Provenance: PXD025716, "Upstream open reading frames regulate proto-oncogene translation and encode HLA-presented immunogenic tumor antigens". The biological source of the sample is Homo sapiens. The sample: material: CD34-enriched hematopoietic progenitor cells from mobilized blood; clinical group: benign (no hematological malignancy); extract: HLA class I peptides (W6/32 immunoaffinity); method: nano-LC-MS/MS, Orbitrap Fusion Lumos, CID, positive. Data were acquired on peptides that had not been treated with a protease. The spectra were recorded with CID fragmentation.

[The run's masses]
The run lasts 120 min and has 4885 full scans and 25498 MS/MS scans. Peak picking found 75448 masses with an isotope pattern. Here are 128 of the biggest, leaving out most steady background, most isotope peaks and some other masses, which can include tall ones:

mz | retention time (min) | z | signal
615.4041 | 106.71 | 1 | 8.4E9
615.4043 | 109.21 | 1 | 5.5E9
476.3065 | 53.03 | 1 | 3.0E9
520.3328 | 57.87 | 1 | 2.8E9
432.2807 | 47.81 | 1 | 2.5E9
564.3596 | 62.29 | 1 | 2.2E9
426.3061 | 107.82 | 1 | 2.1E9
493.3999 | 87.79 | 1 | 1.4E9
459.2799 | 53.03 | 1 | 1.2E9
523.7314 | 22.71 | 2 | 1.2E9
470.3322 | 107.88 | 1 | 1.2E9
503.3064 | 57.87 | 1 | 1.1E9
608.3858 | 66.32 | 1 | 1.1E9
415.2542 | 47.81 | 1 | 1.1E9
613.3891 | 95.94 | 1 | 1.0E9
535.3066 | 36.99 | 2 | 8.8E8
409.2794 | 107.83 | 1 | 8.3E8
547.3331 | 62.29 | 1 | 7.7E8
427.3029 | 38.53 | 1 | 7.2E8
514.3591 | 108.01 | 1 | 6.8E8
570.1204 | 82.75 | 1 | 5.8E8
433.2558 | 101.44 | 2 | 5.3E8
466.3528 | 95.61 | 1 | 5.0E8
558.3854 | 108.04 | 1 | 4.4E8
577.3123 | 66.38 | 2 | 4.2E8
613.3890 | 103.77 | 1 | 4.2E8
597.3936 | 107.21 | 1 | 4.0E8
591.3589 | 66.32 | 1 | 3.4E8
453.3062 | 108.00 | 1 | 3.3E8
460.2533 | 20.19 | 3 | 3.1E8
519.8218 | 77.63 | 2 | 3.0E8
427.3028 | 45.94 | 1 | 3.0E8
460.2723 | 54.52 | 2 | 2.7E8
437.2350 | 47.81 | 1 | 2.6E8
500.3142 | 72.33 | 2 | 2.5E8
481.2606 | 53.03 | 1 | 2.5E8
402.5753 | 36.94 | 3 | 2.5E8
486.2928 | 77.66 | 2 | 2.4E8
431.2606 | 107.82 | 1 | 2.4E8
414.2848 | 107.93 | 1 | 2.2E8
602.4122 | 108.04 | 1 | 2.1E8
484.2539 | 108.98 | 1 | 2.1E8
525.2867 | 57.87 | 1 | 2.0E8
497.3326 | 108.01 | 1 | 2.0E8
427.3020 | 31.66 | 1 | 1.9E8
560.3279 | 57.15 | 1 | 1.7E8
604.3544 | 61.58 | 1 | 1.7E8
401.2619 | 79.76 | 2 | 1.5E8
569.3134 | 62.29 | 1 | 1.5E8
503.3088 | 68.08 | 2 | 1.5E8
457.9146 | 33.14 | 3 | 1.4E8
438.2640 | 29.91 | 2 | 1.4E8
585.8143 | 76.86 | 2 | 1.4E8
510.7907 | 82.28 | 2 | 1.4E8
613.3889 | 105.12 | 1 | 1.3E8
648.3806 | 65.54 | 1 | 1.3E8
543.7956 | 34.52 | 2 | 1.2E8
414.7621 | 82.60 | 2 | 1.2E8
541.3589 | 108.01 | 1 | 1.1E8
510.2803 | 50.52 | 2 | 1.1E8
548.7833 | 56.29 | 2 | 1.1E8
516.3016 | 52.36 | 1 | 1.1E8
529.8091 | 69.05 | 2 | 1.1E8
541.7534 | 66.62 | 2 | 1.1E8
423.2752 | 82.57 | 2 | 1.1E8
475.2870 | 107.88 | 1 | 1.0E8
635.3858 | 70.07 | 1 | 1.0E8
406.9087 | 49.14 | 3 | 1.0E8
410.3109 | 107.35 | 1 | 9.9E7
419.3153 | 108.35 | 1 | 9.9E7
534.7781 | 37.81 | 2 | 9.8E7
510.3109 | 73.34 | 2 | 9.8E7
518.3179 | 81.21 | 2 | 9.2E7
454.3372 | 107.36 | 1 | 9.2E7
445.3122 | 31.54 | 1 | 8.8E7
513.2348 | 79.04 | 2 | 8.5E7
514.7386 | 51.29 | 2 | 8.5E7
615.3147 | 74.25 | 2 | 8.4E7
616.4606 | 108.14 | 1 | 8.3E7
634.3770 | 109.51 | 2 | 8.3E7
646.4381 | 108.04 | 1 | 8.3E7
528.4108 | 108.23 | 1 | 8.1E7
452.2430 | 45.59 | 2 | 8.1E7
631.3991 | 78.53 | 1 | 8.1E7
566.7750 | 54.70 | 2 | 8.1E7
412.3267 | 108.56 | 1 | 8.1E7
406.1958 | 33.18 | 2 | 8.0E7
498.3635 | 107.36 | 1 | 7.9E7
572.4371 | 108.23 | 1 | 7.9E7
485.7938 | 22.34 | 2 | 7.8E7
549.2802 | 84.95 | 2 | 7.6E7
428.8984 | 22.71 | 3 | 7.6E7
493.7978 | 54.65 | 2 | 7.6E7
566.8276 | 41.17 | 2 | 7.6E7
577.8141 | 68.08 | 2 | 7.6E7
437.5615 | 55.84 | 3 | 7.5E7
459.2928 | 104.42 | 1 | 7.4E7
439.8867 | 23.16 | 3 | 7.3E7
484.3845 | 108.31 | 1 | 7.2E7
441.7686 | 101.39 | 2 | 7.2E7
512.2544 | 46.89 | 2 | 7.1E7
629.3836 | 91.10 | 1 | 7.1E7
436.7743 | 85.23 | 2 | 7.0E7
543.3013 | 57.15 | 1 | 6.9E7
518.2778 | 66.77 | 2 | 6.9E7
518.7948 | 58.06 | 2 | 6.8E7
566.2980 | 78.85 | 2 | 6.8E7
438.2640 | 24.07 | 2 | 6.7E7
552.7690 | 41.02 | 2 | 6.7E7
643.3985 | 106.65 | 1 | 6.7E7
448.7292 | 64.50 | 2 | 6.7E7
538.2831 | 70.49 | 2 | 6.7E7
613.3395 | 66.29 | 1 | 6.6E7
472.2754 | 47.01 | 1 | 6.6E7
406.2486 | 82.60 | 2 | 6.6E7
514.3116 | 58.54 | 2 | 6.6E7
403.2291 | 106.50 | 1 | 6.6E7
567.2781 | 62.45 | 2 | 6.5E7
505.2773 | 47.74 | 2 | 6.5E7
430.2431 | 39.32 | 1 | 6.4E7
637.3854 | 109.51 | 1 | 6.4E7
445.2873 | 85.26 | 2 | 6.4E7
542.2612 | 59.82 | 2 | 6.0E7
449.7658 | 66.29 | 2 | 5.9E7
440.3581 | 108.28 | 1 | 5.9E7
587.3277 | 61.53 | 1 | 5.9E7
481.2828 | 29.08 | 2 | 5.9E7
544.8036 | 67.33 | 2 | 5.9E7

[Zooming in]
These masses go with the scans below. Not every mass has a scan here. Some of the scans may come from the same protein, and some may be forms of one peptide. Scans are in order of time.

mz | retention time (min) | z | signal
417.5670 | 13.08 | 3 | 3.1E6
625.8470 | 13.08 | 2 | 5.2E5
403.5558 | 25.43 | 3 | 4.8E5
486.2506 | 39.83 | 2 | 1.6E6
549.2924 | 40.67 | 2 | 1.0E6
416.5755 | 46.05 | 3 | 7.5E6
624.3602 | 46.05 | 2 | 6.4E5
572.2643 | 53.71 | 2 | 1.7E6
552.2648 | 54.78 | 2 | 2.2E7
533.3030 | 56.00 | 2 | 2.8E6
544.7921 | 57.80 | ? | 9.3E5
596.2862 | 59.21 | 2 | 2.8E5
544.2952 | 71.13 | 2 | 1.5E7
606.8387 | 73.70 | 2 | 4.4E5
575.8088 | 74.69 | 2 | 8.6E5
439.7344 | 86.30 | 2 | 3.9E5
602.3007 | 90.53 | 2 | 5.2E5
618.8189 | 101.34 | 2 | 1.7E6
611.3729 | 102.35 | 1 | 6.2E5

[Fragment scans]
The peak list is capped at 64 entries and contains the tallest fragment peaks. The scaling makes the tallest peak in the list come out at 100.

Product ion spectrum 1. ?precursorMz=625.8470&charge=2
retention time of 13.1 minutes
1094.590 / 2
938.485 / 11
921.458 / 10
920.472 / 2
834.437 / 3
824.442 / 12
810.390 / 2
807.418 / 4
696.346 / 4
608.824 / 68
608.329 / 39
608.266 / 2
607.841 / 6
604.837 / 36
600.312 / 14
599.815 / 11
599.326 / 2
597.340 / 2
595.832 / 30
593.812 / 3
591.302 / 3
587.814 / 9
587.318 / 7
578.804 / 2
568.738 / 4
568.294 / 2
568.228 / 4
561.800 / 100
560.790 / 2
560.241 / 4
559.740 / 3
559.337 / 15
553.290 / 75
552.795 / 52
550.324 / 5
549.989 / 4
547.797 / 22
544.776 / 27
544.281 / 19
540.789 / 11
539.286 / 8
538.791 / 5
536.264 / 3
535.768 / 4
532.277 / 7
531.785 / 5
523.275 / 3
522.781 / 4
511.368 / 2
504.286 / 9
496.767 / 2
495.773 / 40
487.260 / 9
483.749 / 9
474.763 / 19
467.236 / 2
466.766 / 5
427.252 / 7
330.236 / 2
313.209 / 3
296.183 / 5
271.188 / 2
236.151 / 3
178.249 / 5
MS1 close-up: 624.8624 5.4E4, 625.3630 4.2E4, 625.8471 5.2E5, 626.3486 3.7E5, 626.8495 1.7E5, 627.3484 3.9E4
Suggested sequence: RRNPYFRNK
How sure: very high
Other possibilities: nothing close
Protein: Testis-specific Y-encoded-like protein 1 (TSPYL1, Q9H0U9)
Explained peaks: 824.442: y6, 938.485: y7 +N, 1094.590: y8 +R, 547.797: y8(2+), 313.209: b2 +RR, 427.252: b3 +N, 834.437: b6 +PYF, 495.773: b7(2+) +R, 552.795: b8(2+) +N, 807.418: y6-NH3, 921.458: y7-NH3, 539.286: y8-NH3(2+), 296.183: b2-NH3, 487.260: b7-NH3(2+), 544.281: b8-NH3(2+)

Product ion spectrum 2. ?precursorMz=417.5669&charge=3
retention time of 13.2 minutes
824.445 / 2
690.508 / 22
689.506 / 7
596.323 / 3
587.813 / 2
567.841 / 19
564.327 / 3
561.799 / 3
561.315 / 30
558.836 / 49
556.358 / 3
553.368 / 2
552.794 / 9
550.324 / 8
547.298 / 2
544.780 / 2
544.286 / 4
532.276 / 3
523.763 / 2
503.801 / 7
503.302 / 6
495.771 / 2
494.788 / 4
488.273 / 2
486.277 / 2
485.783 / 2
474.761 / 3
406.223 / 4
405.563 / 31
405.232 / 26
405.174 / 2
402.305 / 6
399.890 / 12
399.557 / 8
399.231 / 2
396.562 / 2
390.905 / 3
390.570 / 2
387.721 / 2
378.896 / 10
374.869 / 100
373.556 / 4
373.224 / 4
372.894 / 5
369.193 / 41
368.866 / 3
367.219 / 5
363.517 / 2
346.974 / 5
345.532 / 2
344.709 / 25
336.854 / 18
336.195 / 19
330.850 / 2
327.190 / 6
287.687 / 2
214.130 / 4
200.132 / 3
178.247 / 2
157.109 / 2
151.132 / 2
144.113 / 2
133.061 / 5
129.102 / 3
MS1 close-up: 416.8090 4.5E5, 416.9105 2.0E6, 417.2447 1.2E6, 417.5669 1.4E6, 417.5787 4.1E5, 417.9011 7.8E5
The same neutral mass as scan 1, in a different charge state and at about the same time. Recurring here: scan 1's b7(2+), b8(2+) and y6.
Suggested sequence: RRNPYFRNK
How sure: high
Other possibilities: nothing close
Protein: Testis-specific Y-encoded-like protein 1 (TSPYL1, Q9H0U9)
Explained peaks: 564.327: y4, 824.445: y6 +PY, 157.109: b2(2+) +RR, 214.130: b3(2+) +N, 495.771: b7(2+), 552.794: b8(2+) +N, 129.102: y1-H2O, 547.298: y4-NH3, 544.286: b8-NH3(2+)

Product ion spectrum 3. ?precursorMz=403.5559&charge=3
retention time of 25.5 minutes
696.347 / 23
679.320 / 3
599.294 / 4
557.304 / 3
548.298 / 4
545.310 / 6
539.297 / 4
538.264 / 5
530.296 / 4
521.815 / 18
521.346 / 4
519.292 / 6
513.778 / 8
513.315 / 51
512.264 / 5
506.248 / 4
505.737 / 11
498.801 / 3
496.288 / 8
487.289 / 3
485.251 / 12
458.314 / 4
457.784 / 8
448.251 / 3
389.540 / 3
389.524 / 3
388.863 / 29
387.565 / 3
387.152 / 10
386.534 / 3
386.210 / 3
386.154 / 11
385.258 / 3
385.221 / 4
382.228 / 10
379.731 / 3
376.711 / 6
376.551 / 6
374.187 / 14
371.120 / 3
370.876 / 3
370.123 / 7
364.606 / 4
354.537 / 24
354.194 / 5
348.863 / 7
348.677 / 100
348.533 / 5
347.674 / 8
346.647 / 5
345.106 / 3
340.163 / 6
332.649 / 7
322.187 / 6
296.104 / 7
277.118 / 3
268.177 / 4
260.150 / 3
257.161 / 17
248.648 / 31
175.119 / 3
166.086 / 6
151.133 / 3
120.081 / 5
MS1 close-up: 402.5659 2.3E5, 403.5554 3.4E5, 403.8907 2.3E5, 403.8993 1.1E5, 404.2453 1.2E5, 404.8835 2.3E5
Suggested sequence: KRIDPNYRF
How sure: very high
Other possibilities: nothing close
Protein: Triacylglycerol hydrolase DDHD2 (DDHD2, O94830)
Explained peaks: 166.086: y1 +F, 322.187: y2 +R, 485.251: y3 +Y, 599.294: y4 +N, 696.347: y5 +P, 348.677: y5(2+), 513.315: b4, 257.161: b4(2+), 679.320: y5-NH3, 340.163: y5-NH3(2+), 268.177: b2-NH3, 496.288: b4-NH3, 248.648: b4-NH3(2+), 354.194: b6-NH3(2+), 513.778: b8-NH3(2+), 385.221: RID internal, 120.081: Imm-F

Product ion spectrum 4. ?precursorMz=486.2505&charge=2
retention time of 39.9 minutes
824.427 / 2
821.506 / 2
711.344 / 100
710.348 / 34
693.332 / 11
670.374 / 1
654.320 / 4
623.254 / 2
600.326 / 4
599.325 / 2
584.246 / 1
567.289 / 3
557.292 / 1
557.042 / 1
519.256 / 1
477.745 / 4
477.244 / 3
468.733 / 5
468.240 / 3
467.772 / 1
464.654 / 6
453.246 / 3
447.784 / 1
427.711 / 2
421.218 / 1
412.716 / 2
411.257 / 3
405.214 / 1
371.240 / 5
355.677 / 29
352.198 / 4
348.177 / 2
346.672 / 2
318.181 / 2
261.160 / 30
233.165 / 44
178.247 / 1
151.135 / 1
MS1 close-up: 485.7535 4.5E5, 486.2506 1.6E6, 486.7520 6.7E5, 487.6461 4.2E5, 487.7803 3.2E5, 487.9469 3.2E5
Suggested sequence: FLGSNTPHV
How sure: very high
Other possibilities: nothing close
Protein: Inositol 1,4,5-trisphosphate-gated calcium channel ITPR2 (ITPR2, Q14571)
Explained peaks: 352.198: y3 +PHV, 453.246: y4 +T, 567.289: y5 +N, 654.320: y6 +S, 711.344: y7 +G, 824.427: y8 +L, 412.716: y8(2+), 261.160: b2 +FL, 318.181: b3 +G, 405.214: b4 +S, 519.256: b5 +N, 427.711: b8(2+) +TPH, 693.332: y7-H2O, 233.165: a2, 477.244: precursor-H2O(2+)

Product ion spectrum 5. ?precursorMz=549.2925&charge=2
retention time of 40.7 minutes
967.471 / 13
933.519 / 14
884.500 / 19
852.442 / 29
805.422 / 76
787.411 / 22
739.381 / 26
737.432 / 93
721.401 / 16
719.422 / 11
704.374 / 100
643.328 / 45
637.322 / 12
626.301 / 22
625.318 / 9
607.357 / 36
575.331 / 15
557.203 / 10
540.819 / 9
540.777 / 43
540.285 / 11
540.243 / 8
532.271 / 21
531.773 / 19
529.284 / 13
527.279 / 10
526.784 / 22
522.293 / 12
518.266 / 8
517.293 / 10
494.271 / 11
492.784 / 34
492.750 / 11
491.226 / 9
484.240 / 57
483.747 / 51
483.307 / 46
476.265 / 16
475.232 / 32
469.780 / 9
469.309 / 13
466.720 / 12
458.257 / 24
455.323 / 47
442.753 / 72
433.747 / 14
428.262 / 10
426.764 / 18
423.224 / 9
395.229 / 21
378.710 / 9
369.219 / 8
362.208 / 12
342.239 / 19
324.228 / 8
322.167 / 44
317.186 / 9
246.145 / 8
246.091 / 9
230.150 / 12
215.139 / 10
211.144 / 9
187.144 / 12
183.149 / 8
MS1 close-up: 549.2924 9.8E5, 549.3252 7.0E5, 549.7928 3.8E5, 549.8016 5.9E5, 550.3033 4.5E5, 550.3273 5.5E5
Suggested sequence: KLDHINMNL
How sure: very high
Other possibilities: nothing close
Protein: Erbin (ERBIN, Q96RT1)
Explained peaks: 246.145: y2 +NL, 491.226: y4 +NM, 494.271: b4, 607.357: b5 +I, 721.401: b6 +N, 852.442: b7 +M, 483.747: b8(2+) +N, 476.265: b4-H2O, 704.374: b6-NH3, 475.232: b8-NH3(2+), 540.285: precursor-H2O(2+), 540.777: precursor-NH3(2+)
Probably co-isolated: TRGIFETKF (2+), giving 395.229: y3, 428.262: b4, 575.331: b5, 805.422: b7, 933.519: b8

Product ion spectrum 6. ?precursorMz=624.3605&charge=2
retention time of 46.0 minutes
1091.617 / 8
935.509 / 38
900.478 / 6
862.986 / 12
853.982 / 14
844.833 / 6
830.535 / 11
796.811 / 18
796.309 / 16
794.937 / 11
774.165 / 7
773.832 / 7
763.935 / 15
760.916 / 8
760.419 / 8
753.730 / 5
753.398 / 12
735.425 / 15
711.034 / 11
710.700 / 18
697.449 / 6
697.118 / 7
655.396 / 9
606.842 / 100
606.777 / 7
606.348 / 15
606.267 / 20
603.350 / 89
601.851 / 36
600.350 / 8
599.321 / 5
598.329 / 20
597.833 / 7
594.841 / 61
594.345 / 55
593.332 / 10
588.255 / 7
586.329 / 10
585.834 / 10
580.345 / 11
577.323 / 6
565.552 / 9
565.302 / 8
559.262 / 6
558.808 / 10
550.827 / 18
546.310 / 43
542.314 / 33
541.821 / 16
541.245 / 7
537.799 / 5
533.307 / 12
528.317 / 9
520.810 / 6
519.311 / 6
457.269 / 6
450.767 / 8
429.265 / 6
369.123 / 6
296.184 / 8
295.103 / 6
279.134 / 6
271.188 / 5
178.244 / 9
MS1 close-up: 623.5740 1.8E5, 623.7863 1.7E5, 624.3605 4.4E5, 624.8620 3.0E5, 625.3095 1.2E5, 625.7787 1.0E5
Suggested sequence: RRWRGLGSLF
How sure: high
Other possibilities: nothing close
Protein: Nesprin-3 (SYNE3, Q6ZMZ3)
Explained peaks: 593.332: y6, 935.509: y8 +WR, 1091.617: y9 +R, 546.310: y9(2+), 655.396: b4, 541.821: b9(2+), 537.799: y9-NH3(2+), 296.184: b2-NH3, 533.307: b9-NH3(2+)

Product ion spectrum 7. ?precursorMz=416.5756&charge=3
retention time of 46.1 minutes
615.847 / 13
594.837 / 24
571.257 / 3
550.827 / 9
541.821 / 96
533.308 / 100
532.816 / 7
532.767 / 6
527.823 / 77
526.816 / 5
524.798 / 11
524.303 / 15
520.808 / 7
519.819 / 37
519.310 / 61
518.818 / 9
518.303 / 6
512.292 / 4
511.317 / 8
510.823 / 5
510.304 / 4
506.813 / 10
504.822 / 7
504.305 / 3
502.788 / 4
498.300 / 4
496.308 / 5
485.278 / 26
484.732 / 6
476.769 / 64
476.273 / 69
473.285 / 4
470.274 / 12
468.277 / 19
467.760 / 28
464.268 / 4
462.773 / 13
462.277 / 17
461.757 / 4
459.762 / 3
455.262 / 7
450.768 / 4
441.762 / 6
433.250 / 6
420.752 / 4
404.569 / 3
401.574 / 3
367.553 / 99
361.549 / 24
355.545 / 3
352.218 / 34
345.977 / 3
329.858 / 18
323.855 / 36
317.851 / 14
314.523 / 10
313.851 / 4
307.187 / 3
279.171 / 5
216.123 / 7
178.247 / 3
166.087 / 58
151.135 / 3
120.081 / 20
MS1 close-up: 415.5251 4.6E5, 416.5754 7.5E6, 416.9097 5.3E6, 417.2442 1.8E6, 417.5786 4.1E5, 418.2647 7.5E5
Suggested sequence: RRWRGLGSLF
How sure: high
Other possibilities: nothing close
Protein: Nesprin-3 (SYNE3, Q6ZMZ3)
Explained peaks: 166.087: y1 +F, 279.171: y2 +L, 441.762: b7(2+), 485.278: b8(2+) +S, 541.821: b9(2+) +L, 518.303: y5-H2O, 433.250: b7-NH3(2+), 476.273: b8-H2O(2+), 476.769: b8-NH3(2+), 532.816: b9-H2O(2+), 533.308: b9-NH3(2+), 120.081: Imm-F

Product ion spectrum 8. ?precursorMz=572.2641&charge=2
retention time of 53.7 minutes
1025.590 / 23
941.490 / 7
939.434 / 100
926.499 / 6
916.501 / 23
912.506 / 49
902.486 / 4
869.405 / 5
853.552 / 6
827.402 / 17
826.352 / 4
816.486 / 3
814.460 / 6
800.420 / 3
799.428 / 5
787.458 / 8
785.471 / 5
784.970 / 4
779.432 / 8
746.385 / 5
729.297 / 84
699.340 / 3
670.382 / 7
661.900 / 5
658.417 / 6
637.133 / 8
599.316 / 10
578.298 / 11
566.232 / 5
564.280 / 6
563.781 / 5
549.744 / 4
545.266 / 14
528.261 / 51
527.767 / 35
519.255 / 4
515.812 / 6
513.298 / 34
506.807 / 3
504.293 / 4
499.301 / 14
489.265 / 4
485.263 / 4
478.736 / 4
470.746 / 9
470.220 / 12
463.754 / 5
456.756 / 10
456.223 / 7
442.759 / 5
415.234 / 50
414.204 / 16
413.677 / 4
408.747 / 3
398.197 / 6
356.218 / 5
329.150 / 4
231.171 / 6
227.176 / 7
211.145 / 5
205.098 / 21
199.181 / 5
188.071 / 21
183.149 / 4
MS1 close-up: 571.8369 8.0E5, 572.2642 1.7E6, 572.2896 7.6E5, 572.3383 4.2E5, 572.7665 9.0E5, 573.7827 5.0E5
Suggested sequence: DQHGQYPIW
How sure: very high
Other possibilities: nothing close
Protein: Protein LLP homolog (LLPH, Q9BRT6)
Explained peaks: 205.098: y1 +W, 415.234: y3 +PI, 578.298: y4 +Y, 566.232: b5, 729.297: b6 +Y, 826.352: b7 +P, 413.677: b7(2+), 939.434: b8 +I, 470.220: b8(2+)
Probably co-isolated: ILEEGKEILV (2+), giving 227.176: b2, 231.171: y2, 356.218: b3, 485.263: b4, 658.417: y6, 670.382: b6, 787.458: y7, 912.506: b8, 916.501: y8, 1025.590: b9

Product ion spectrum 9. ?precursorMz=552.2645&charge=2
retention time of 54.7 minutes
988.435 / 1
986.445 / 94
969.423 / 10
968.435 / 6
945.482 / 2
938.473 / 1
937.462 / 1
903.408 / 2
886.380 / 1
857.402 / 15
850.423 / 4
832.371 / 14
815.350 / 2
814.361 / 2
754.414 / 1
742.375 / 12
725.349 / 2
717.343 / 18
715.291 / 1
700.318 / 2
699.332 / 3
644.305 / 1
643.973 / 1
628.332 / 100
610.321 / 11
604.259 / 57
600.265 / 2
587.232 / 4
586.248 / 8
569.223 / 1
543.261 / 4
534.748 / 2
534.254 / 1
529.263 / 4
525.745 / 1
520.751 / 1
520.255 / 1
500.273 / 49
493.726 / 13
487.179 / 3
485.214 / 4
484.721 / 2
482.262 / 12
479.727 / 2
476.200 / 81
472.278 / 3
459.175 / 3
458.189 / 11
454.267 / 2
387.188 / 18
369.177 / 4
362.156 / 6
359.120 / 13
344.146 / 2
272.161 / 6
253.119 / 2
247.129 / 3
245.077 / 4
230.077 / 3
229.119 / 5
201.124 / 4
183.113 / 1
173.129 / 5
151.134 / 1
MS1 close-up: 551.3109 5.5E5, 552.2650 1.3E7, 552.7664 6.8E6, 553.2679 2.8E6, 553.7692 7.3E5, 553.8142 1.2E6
Suggested sequence: SLADLQNDEV
How sure: very high
Other possibilities: nothing close
Protein: Small ribosomal subunit protein eS1 (RPS3A, P61247)
Explained peaks: 247.129: y2 +EV, 362.156: y3 +D, 476.200: y4 +N, 604.259: y5 +Q, 717.343: y6 +L, 832.371: y7 +D, 903.408: y8 +A, 201.124: b2 +SL, 272.161: b3 +A, 387.188: b4 +D, 500.273: b5 +L, 628.332: b6 +Q, 742.375: b7 +N, 857.402: b8 +D, 986.445: b9 +E, 229.119: y2-H2O, 344.146: y3-H2O, 458.189: y4-H2O, 459.175: y4-NH3, 586.248: y5-H2O, 587.232: y5-NH3, 699.332: y6-H2O, 700.318: y6-NH3, 814.361: y7-H2O, 815.350: y7-NH3, 886.380: y8-NH3, 183.113: b2-H2O, 369.177: b4-H2O, 482.262: b5-H2O, 610.321: b6-H2O, 725.349: b7-NH3, 968.435: b9-H2O, 969.423: b9-NH3, 173.129: a2, 472.278: a5, 543.261: precursor-H2O(2+), 230.077: ND internal, 245.077: DE internal, 359.120: NDE internal, 487.179: QNDE internal

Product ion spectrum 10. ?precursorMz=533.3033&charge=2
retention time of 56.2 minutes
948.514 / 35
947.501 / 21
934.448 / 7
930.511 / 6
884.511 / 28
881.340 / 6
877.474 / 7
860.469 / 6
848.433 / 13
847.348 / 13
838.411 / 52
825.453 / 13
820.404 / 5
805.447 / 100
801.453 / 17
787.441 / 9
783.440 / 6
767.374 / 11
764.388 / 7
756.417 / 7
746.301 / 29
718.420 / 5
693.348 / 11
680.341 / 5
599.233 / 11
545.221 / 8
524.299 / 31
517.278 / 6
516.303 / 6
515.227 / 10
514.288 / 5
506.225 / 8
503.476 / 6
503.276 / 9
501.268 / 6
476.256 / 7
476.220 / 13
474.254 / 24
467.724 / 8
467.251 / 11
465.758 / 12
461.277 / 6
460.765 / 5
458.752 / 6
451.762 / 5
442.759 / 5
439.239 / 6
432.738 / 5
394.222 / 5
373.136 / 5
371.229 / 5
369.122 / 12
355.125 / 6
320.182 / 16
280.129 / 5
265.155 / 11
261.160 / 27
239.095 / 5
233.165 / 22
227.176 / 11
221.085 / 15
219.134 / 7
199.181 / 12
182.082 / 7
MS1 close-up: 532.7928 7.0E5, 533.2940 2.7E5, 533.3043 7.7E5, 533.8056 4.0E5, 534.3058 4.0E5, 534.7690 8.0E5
Suggested sequence: IFSEKPVFV
How sure: very high
Other possibilities: nothing close
Protein: Sortilin-related receptor (SORL1, Q92673)
Explained peaks: 265.155: y2 +FV, 461.277: y4 +PV, 718.420: y6 +EK, 805.447: y7 +S, 261.160: b2 +IF, 801.453: b7, 948.514: b8 +F, 787.441: y7-H2O, 394.222: y7-H2O(2+), 783.440: b7-H2O, 930.511: b8-H2O, 465.758: b8-H2O(2+), 233.165: a2, 524.299: precursor-H2O(2+)
Probably co-isolated: EENPEFTSL (2+), giving 219.134: y2, 320.182: y3, 373.136: b3, 467.251: y4, 599.233: b5, 693.348: y6, 746.301: b6, 847.348: b7

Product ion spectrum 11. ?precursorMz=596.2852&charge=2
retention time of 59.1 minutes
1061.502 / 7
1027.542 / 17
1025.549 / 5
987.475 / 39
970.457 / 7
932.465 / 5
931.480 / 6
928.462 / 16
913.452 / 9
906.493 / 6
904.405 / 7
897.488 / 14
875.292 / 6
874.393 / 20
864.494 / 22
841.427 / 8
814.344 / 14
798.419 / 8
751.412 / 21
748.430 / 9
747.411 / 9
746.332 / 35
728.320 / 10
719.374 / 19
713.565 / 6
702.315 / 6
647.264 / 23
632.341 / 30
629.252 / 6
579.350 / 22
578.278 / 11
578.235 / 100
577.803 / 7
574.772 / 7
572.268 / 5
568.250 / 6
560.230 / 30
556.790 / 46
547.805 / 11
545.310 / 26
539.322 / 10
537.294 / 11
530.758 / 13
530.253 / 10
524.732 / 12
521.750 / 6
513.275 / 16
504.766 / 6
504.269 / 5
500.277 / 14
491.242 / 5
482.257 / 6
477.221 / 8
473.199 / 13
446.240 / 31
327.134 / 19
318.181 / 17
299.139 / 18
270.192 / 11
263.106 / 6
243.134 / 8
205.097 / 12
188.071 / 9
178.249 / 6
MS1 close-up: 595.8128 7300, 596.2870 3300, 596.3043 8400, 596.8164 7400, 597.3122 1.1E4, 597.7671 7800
Suggested sequence: SEQQSSVQLW
How sure: very high
Other possibilities: nothing close
Protein: Sortilin-related receptor (SORL1, Q92673)
Explained peaks: 205.097: y1 +W, 318.181: y2 +L, 446.240: y3 +Q, 545.310: y4 +V, 632.341: y5 +S, 719.374: y6 +S, 473.199: b4, 560.230: b5 +S, 647.264: b6 +S, 746.332: b7 +V, 874.393: b8 +Q, 987.475: b9 +L, 327.134: b3-H2O, 629.252: b6-H2O, 728.320: b7-H2O, 970.457: b9-NH3

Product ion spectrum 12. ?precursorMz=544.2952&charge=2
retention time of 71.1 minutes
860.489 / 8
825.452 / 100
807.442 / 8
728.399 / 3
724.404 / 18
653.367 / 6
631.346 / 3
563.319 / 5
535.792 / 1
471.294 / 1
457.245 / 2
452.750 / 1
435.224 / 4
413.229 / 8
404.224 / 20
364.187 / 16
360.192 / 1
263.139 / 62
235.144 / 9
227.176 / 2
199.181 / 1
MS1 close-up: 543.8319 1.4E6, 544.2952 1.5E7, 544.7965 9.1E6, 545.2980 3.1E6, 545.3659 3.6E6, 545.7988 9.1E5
Suggested sequence: YVPPPVATPF
How sure: very high
Other possibilities: nothing close
Protein: Zyxin (ZYX, Q15942)
Explained peaks: 364.187: y3 +TPF, 435.224: y4 +A, 631.346: y6 +PV, 728.399: y7 +P, 263.139: b2 +YV, 360.192: b3 +P, 457.245: b4 +P, 653.367: b6 +PV, 724.404: b7 +A, 825.452: b8 +T, 807.442: b8-H2O, 235.144: a2, 563.319: PPPVAT internal

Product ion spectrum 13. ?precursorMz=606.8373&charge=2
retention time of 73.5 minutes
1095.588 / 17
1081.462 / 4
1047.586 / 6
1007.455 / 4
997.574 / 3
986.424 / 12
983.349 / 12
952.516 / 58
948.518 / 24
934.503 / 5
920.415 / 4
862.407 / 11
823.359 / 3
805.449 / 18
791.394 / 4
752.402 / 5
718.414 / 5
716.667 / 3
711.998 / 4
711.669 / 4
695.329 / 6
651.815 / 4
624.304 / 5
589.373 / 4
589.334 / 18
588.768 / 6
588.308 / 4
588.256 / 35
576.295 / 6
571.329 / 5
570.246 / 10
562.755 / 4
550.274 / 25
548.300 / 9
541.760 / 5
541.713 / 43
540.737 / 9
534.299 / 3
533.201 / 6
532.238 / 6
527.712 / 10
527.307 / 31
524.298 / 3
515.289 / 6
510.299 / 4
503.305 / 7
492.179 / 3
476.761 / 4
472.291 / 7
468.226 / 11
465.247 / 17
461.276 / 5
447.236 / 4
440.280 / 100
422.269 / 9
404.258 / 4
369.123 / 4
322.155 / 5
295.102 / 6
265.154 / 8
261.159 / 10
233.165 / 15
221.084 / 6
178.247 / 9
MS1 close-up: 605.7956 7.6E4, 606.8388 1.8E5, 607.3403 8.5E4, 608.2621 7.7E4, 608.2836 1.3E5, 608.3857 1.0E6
Compared with scan 10, this peptide measures about 147.07 Da heavier. Recurring here: that scan's y2, y4, y6 and y7. Moved by the same mass: scan 10's b7 to 948.518 (b8 here), b8 to 1095.588 (b9 here).
Suggested sequence: FIFSEKPVFV
How sure: very high
Other possibilities: nothing close
Protein: Sortilin-related receptor (SORL1, Q92673)
Explained peaks: 265.154: y2 +FV, 461.276: y4 +PV, 589.373: y5 +K, 718.414: y6 +E, 805.449: y7 +S, 952.516: y8 +F, 476.761: y8(2+), 261.159: b2 +FI, 624.304: b5 +FSE, 752.402: b6 +K, 948.518: b8 +PV, 1095.588: b9 +F, 548.300: b9(2+), 934.503: y8-H2O, 1047.586: y9-H2O, 524.298: y9-H2O(2+), 233.165: a2, 472.291: KPVF internal

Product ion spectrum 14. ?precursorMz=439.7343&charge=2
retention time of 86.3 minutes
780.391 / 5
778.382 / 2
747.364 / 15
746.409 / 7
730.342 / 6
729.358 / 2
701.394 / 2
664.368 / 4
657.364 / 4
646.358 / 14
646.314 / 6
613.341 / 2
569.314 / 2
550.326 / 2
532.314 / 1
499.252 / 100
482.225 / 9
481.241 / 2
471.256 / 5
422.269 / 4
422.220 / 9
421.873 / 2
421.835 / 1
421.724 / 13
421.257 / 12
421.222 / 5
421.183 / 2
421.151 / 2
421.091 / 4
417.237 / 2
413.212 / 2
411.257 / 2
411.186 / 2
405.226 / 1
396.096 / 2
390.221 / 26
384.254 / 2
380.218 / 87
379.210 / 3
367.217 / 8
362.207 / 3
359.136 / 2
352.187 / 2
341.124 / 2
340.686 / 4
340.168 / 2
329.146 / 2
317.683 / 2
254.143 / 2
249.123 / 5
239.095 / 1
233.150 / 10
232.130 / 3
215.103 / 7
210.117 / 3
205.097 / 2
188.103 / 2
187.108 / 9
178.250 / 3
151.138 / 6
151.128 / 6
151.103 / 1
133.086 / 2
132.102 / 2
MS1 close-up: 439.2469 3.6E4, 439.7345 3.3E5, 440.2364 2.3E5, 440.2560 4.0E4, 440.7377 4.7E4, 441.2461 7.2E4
Suggested sequence: DVNGLFTL
How sure: very high
Other possibilities: nothing close
Protein: Ras suppressor protein 1 (RSU1, Q15404)
Explained peaks: 132.102: y1 +L, 233.150: y2 +T, 380.218: y3 +F, 550.326: y5 +GL, 664.368: y6 +N, 215.103: b2 +DV, 329.146: b3 +N, 499.252: b5 +GL, 646.314: b6 +F, 747.364: b7 +T, 362.207: y3-H2O, 532.314: y5-H2O, 646.358: y6-H2O, 746.409: y7-NH3, 481.241: b5-H2O, 482.225: b5-NH3, 729.358: b7-H2O, 730.342: b7-NH3, 187.108: a2, 471.256: a5, 249.123: FT internal

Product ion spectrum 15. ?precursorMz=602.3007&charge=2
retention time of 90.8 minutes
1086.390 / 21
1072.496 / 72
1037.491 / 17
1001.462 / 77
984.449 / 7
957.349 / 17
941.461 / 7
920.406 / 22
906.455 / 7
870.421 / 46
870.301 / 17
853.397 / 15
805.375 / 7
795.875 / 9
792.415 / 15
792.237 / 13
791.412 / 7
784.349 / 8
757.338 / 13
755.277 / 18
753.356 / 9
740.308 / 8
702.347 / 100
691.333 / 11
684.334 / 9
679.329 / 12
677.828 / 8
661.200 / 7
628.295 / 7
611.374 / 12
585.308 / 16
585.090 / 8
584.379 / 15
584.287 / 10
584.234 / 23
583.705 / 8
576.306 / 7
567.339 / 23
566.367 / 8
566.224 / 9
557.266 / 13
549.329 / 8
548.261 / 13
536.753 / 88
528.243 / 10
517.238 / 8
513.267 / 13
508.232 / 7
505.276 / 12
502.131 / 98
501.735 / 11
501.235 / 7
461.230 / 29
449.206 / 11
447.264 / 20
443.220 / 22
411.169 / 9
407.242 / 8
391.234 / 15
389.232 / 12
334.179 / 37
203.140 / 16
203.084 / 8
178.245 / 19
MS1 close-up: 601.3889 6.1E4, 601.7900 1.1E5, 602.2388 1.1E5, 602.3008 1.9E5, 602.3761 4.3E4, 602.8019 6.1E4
Suggested sequence: GLLDNDEIMAL
How sure: very high
Other possibilities: nothing close
Protein: Uncharacterized protein C3orf38 (C3orf38, Q5JPI3)
Explained peaks: 203.140: y2 +AL, 334.179: y3 +M, 447.264: y4 +I, 576.306: y5 +E, 691.333: y6 +D, 805.375: y7 +N, 920.406: y8 +D, 513.267: b5, 628.295: b6 +D, 757.338: b7 +E, 870.421: b8 +I, 1001.462: b9 +M, 1072.496: b10 +A, 740.308: b7-NH3, 853.397: b8-NH3

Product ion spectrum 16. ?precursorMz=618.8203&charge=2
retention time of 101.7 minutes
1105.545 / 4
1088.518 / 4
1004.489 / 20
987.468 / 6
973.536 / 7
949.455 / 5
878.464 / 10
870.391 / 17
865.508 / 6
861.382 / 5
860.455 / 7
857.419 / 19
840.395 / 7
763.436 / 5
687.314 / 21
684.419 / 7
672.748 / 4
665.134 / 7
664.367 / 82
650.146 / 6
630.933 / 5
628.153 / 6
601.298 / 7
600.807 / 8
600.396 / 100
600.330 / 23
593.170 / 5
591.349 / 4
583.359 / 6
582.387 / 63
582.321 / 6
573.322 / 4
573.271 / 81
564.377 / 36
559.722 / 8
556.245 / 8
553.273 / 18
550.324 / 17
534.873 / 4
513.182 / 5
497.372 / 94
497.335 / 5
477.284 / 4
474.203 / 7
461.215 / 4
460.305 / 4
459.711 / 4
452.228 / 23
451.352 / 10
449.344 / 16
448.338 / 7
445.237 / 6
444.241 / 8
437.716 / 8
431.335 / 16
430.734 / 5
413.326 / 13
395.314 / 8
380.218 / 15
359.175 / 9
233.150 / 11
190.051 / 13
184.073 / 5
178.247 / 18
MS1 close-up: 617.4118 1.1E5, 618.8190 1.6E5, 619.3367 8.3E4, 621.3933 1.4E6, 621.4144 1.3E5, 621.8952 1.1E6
Against scan 14, this peptide measures about 358.17 Da heavier. Recurring here: scan 14's y2, y3, y5 and y6. Moved by the same mass: scan 14's b2 to 573.271 (b5 here), b3 to 687.314 (b6 here), b5 to 857.419 (b8 here), b6 to 1004.489 (b9 here), b7 to 1105.545 (b10 here).
Suggested sequence: NMLDVNGLFTL
How sure: very high
Other possibilities: nothing close
Protein: Ras suppressor protein 1 (RSU1, Q15404)
Explained peaks: 233.150: y2 +TL, 380.218: y3 +F, 550.324: y5 +GL, 664.367: y6 +N, 763.436: y7 +V, 878.464: y8 +D, 359.175: b3 +NML, 474.203: b4 +D, 573.271: b5 +V, 687.314: b6 +N, 857.419: b8 +GL, 1004.489: b9 +F, 1105.545: b10 +T, 860.455: y8-H2O, 973.536: y9-H2O, 556.245: b5-NH3, 840.395: b8-NH3, 987.468: b9-NH3, 1088.518: b10-NH3

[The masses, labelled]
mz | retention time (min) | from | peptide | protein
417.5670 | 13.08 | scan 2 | RRNPYFRNK | TSPYL1
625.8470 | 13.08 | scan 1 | RRNPYFRNK | TSPYL1
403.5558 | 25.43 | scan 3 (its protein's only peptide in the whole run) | KRIDPNYRF | DDHD2 (rests on one peptide)
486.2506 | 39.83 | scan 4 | FLGSNTPHV | ITPR2
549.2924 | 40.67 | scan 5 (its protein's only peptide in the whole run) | KLDHINMNL | ERBIN (rests on one peptide)
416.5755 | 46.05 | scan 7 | RRWRGLGSLF | SYNE3
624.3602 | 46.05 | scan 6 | RRWRGLGSLF | SYNE3
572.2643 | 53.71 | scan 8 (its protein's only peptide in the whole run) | DQHGQYPIW | LLPH (rests on one peptide)
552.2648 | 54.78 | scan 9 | SLADLQNDEV | RPS3A
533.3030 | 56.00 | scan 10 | IFSEKPVFV | SORL1
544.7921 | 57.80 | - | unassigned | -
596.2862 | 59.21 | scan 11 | SEQQSSVQLW | SORL1
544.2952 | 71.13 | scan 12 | YVPPPVATPF | ZYX
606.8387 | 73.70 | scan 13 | FIFSEKPVFV | SORL1
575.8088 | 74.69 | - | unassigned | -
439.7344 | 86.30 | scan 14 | DVNGLFTL | RSU1
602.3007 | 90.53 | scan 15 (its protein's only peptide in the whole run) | GLLDNDEIMAL | C3orf38 (rests on one peptide)
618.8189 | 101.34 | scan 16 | NMLDVNGLFTL | RSU1
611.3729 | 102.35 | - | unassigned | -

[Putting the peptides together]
- Scans 10, 11 and 13: 3 peptides of Sortilin-related receptor (SORL1, Q92673). These scans cover residues 318-327 and 574-583 of its 2214 residues.
- Scans 14 and 16: 2 peptides of Ras suppressor protein 1 (RSU1, Q15404). These scans cover residues 29-39 of its 277 residues.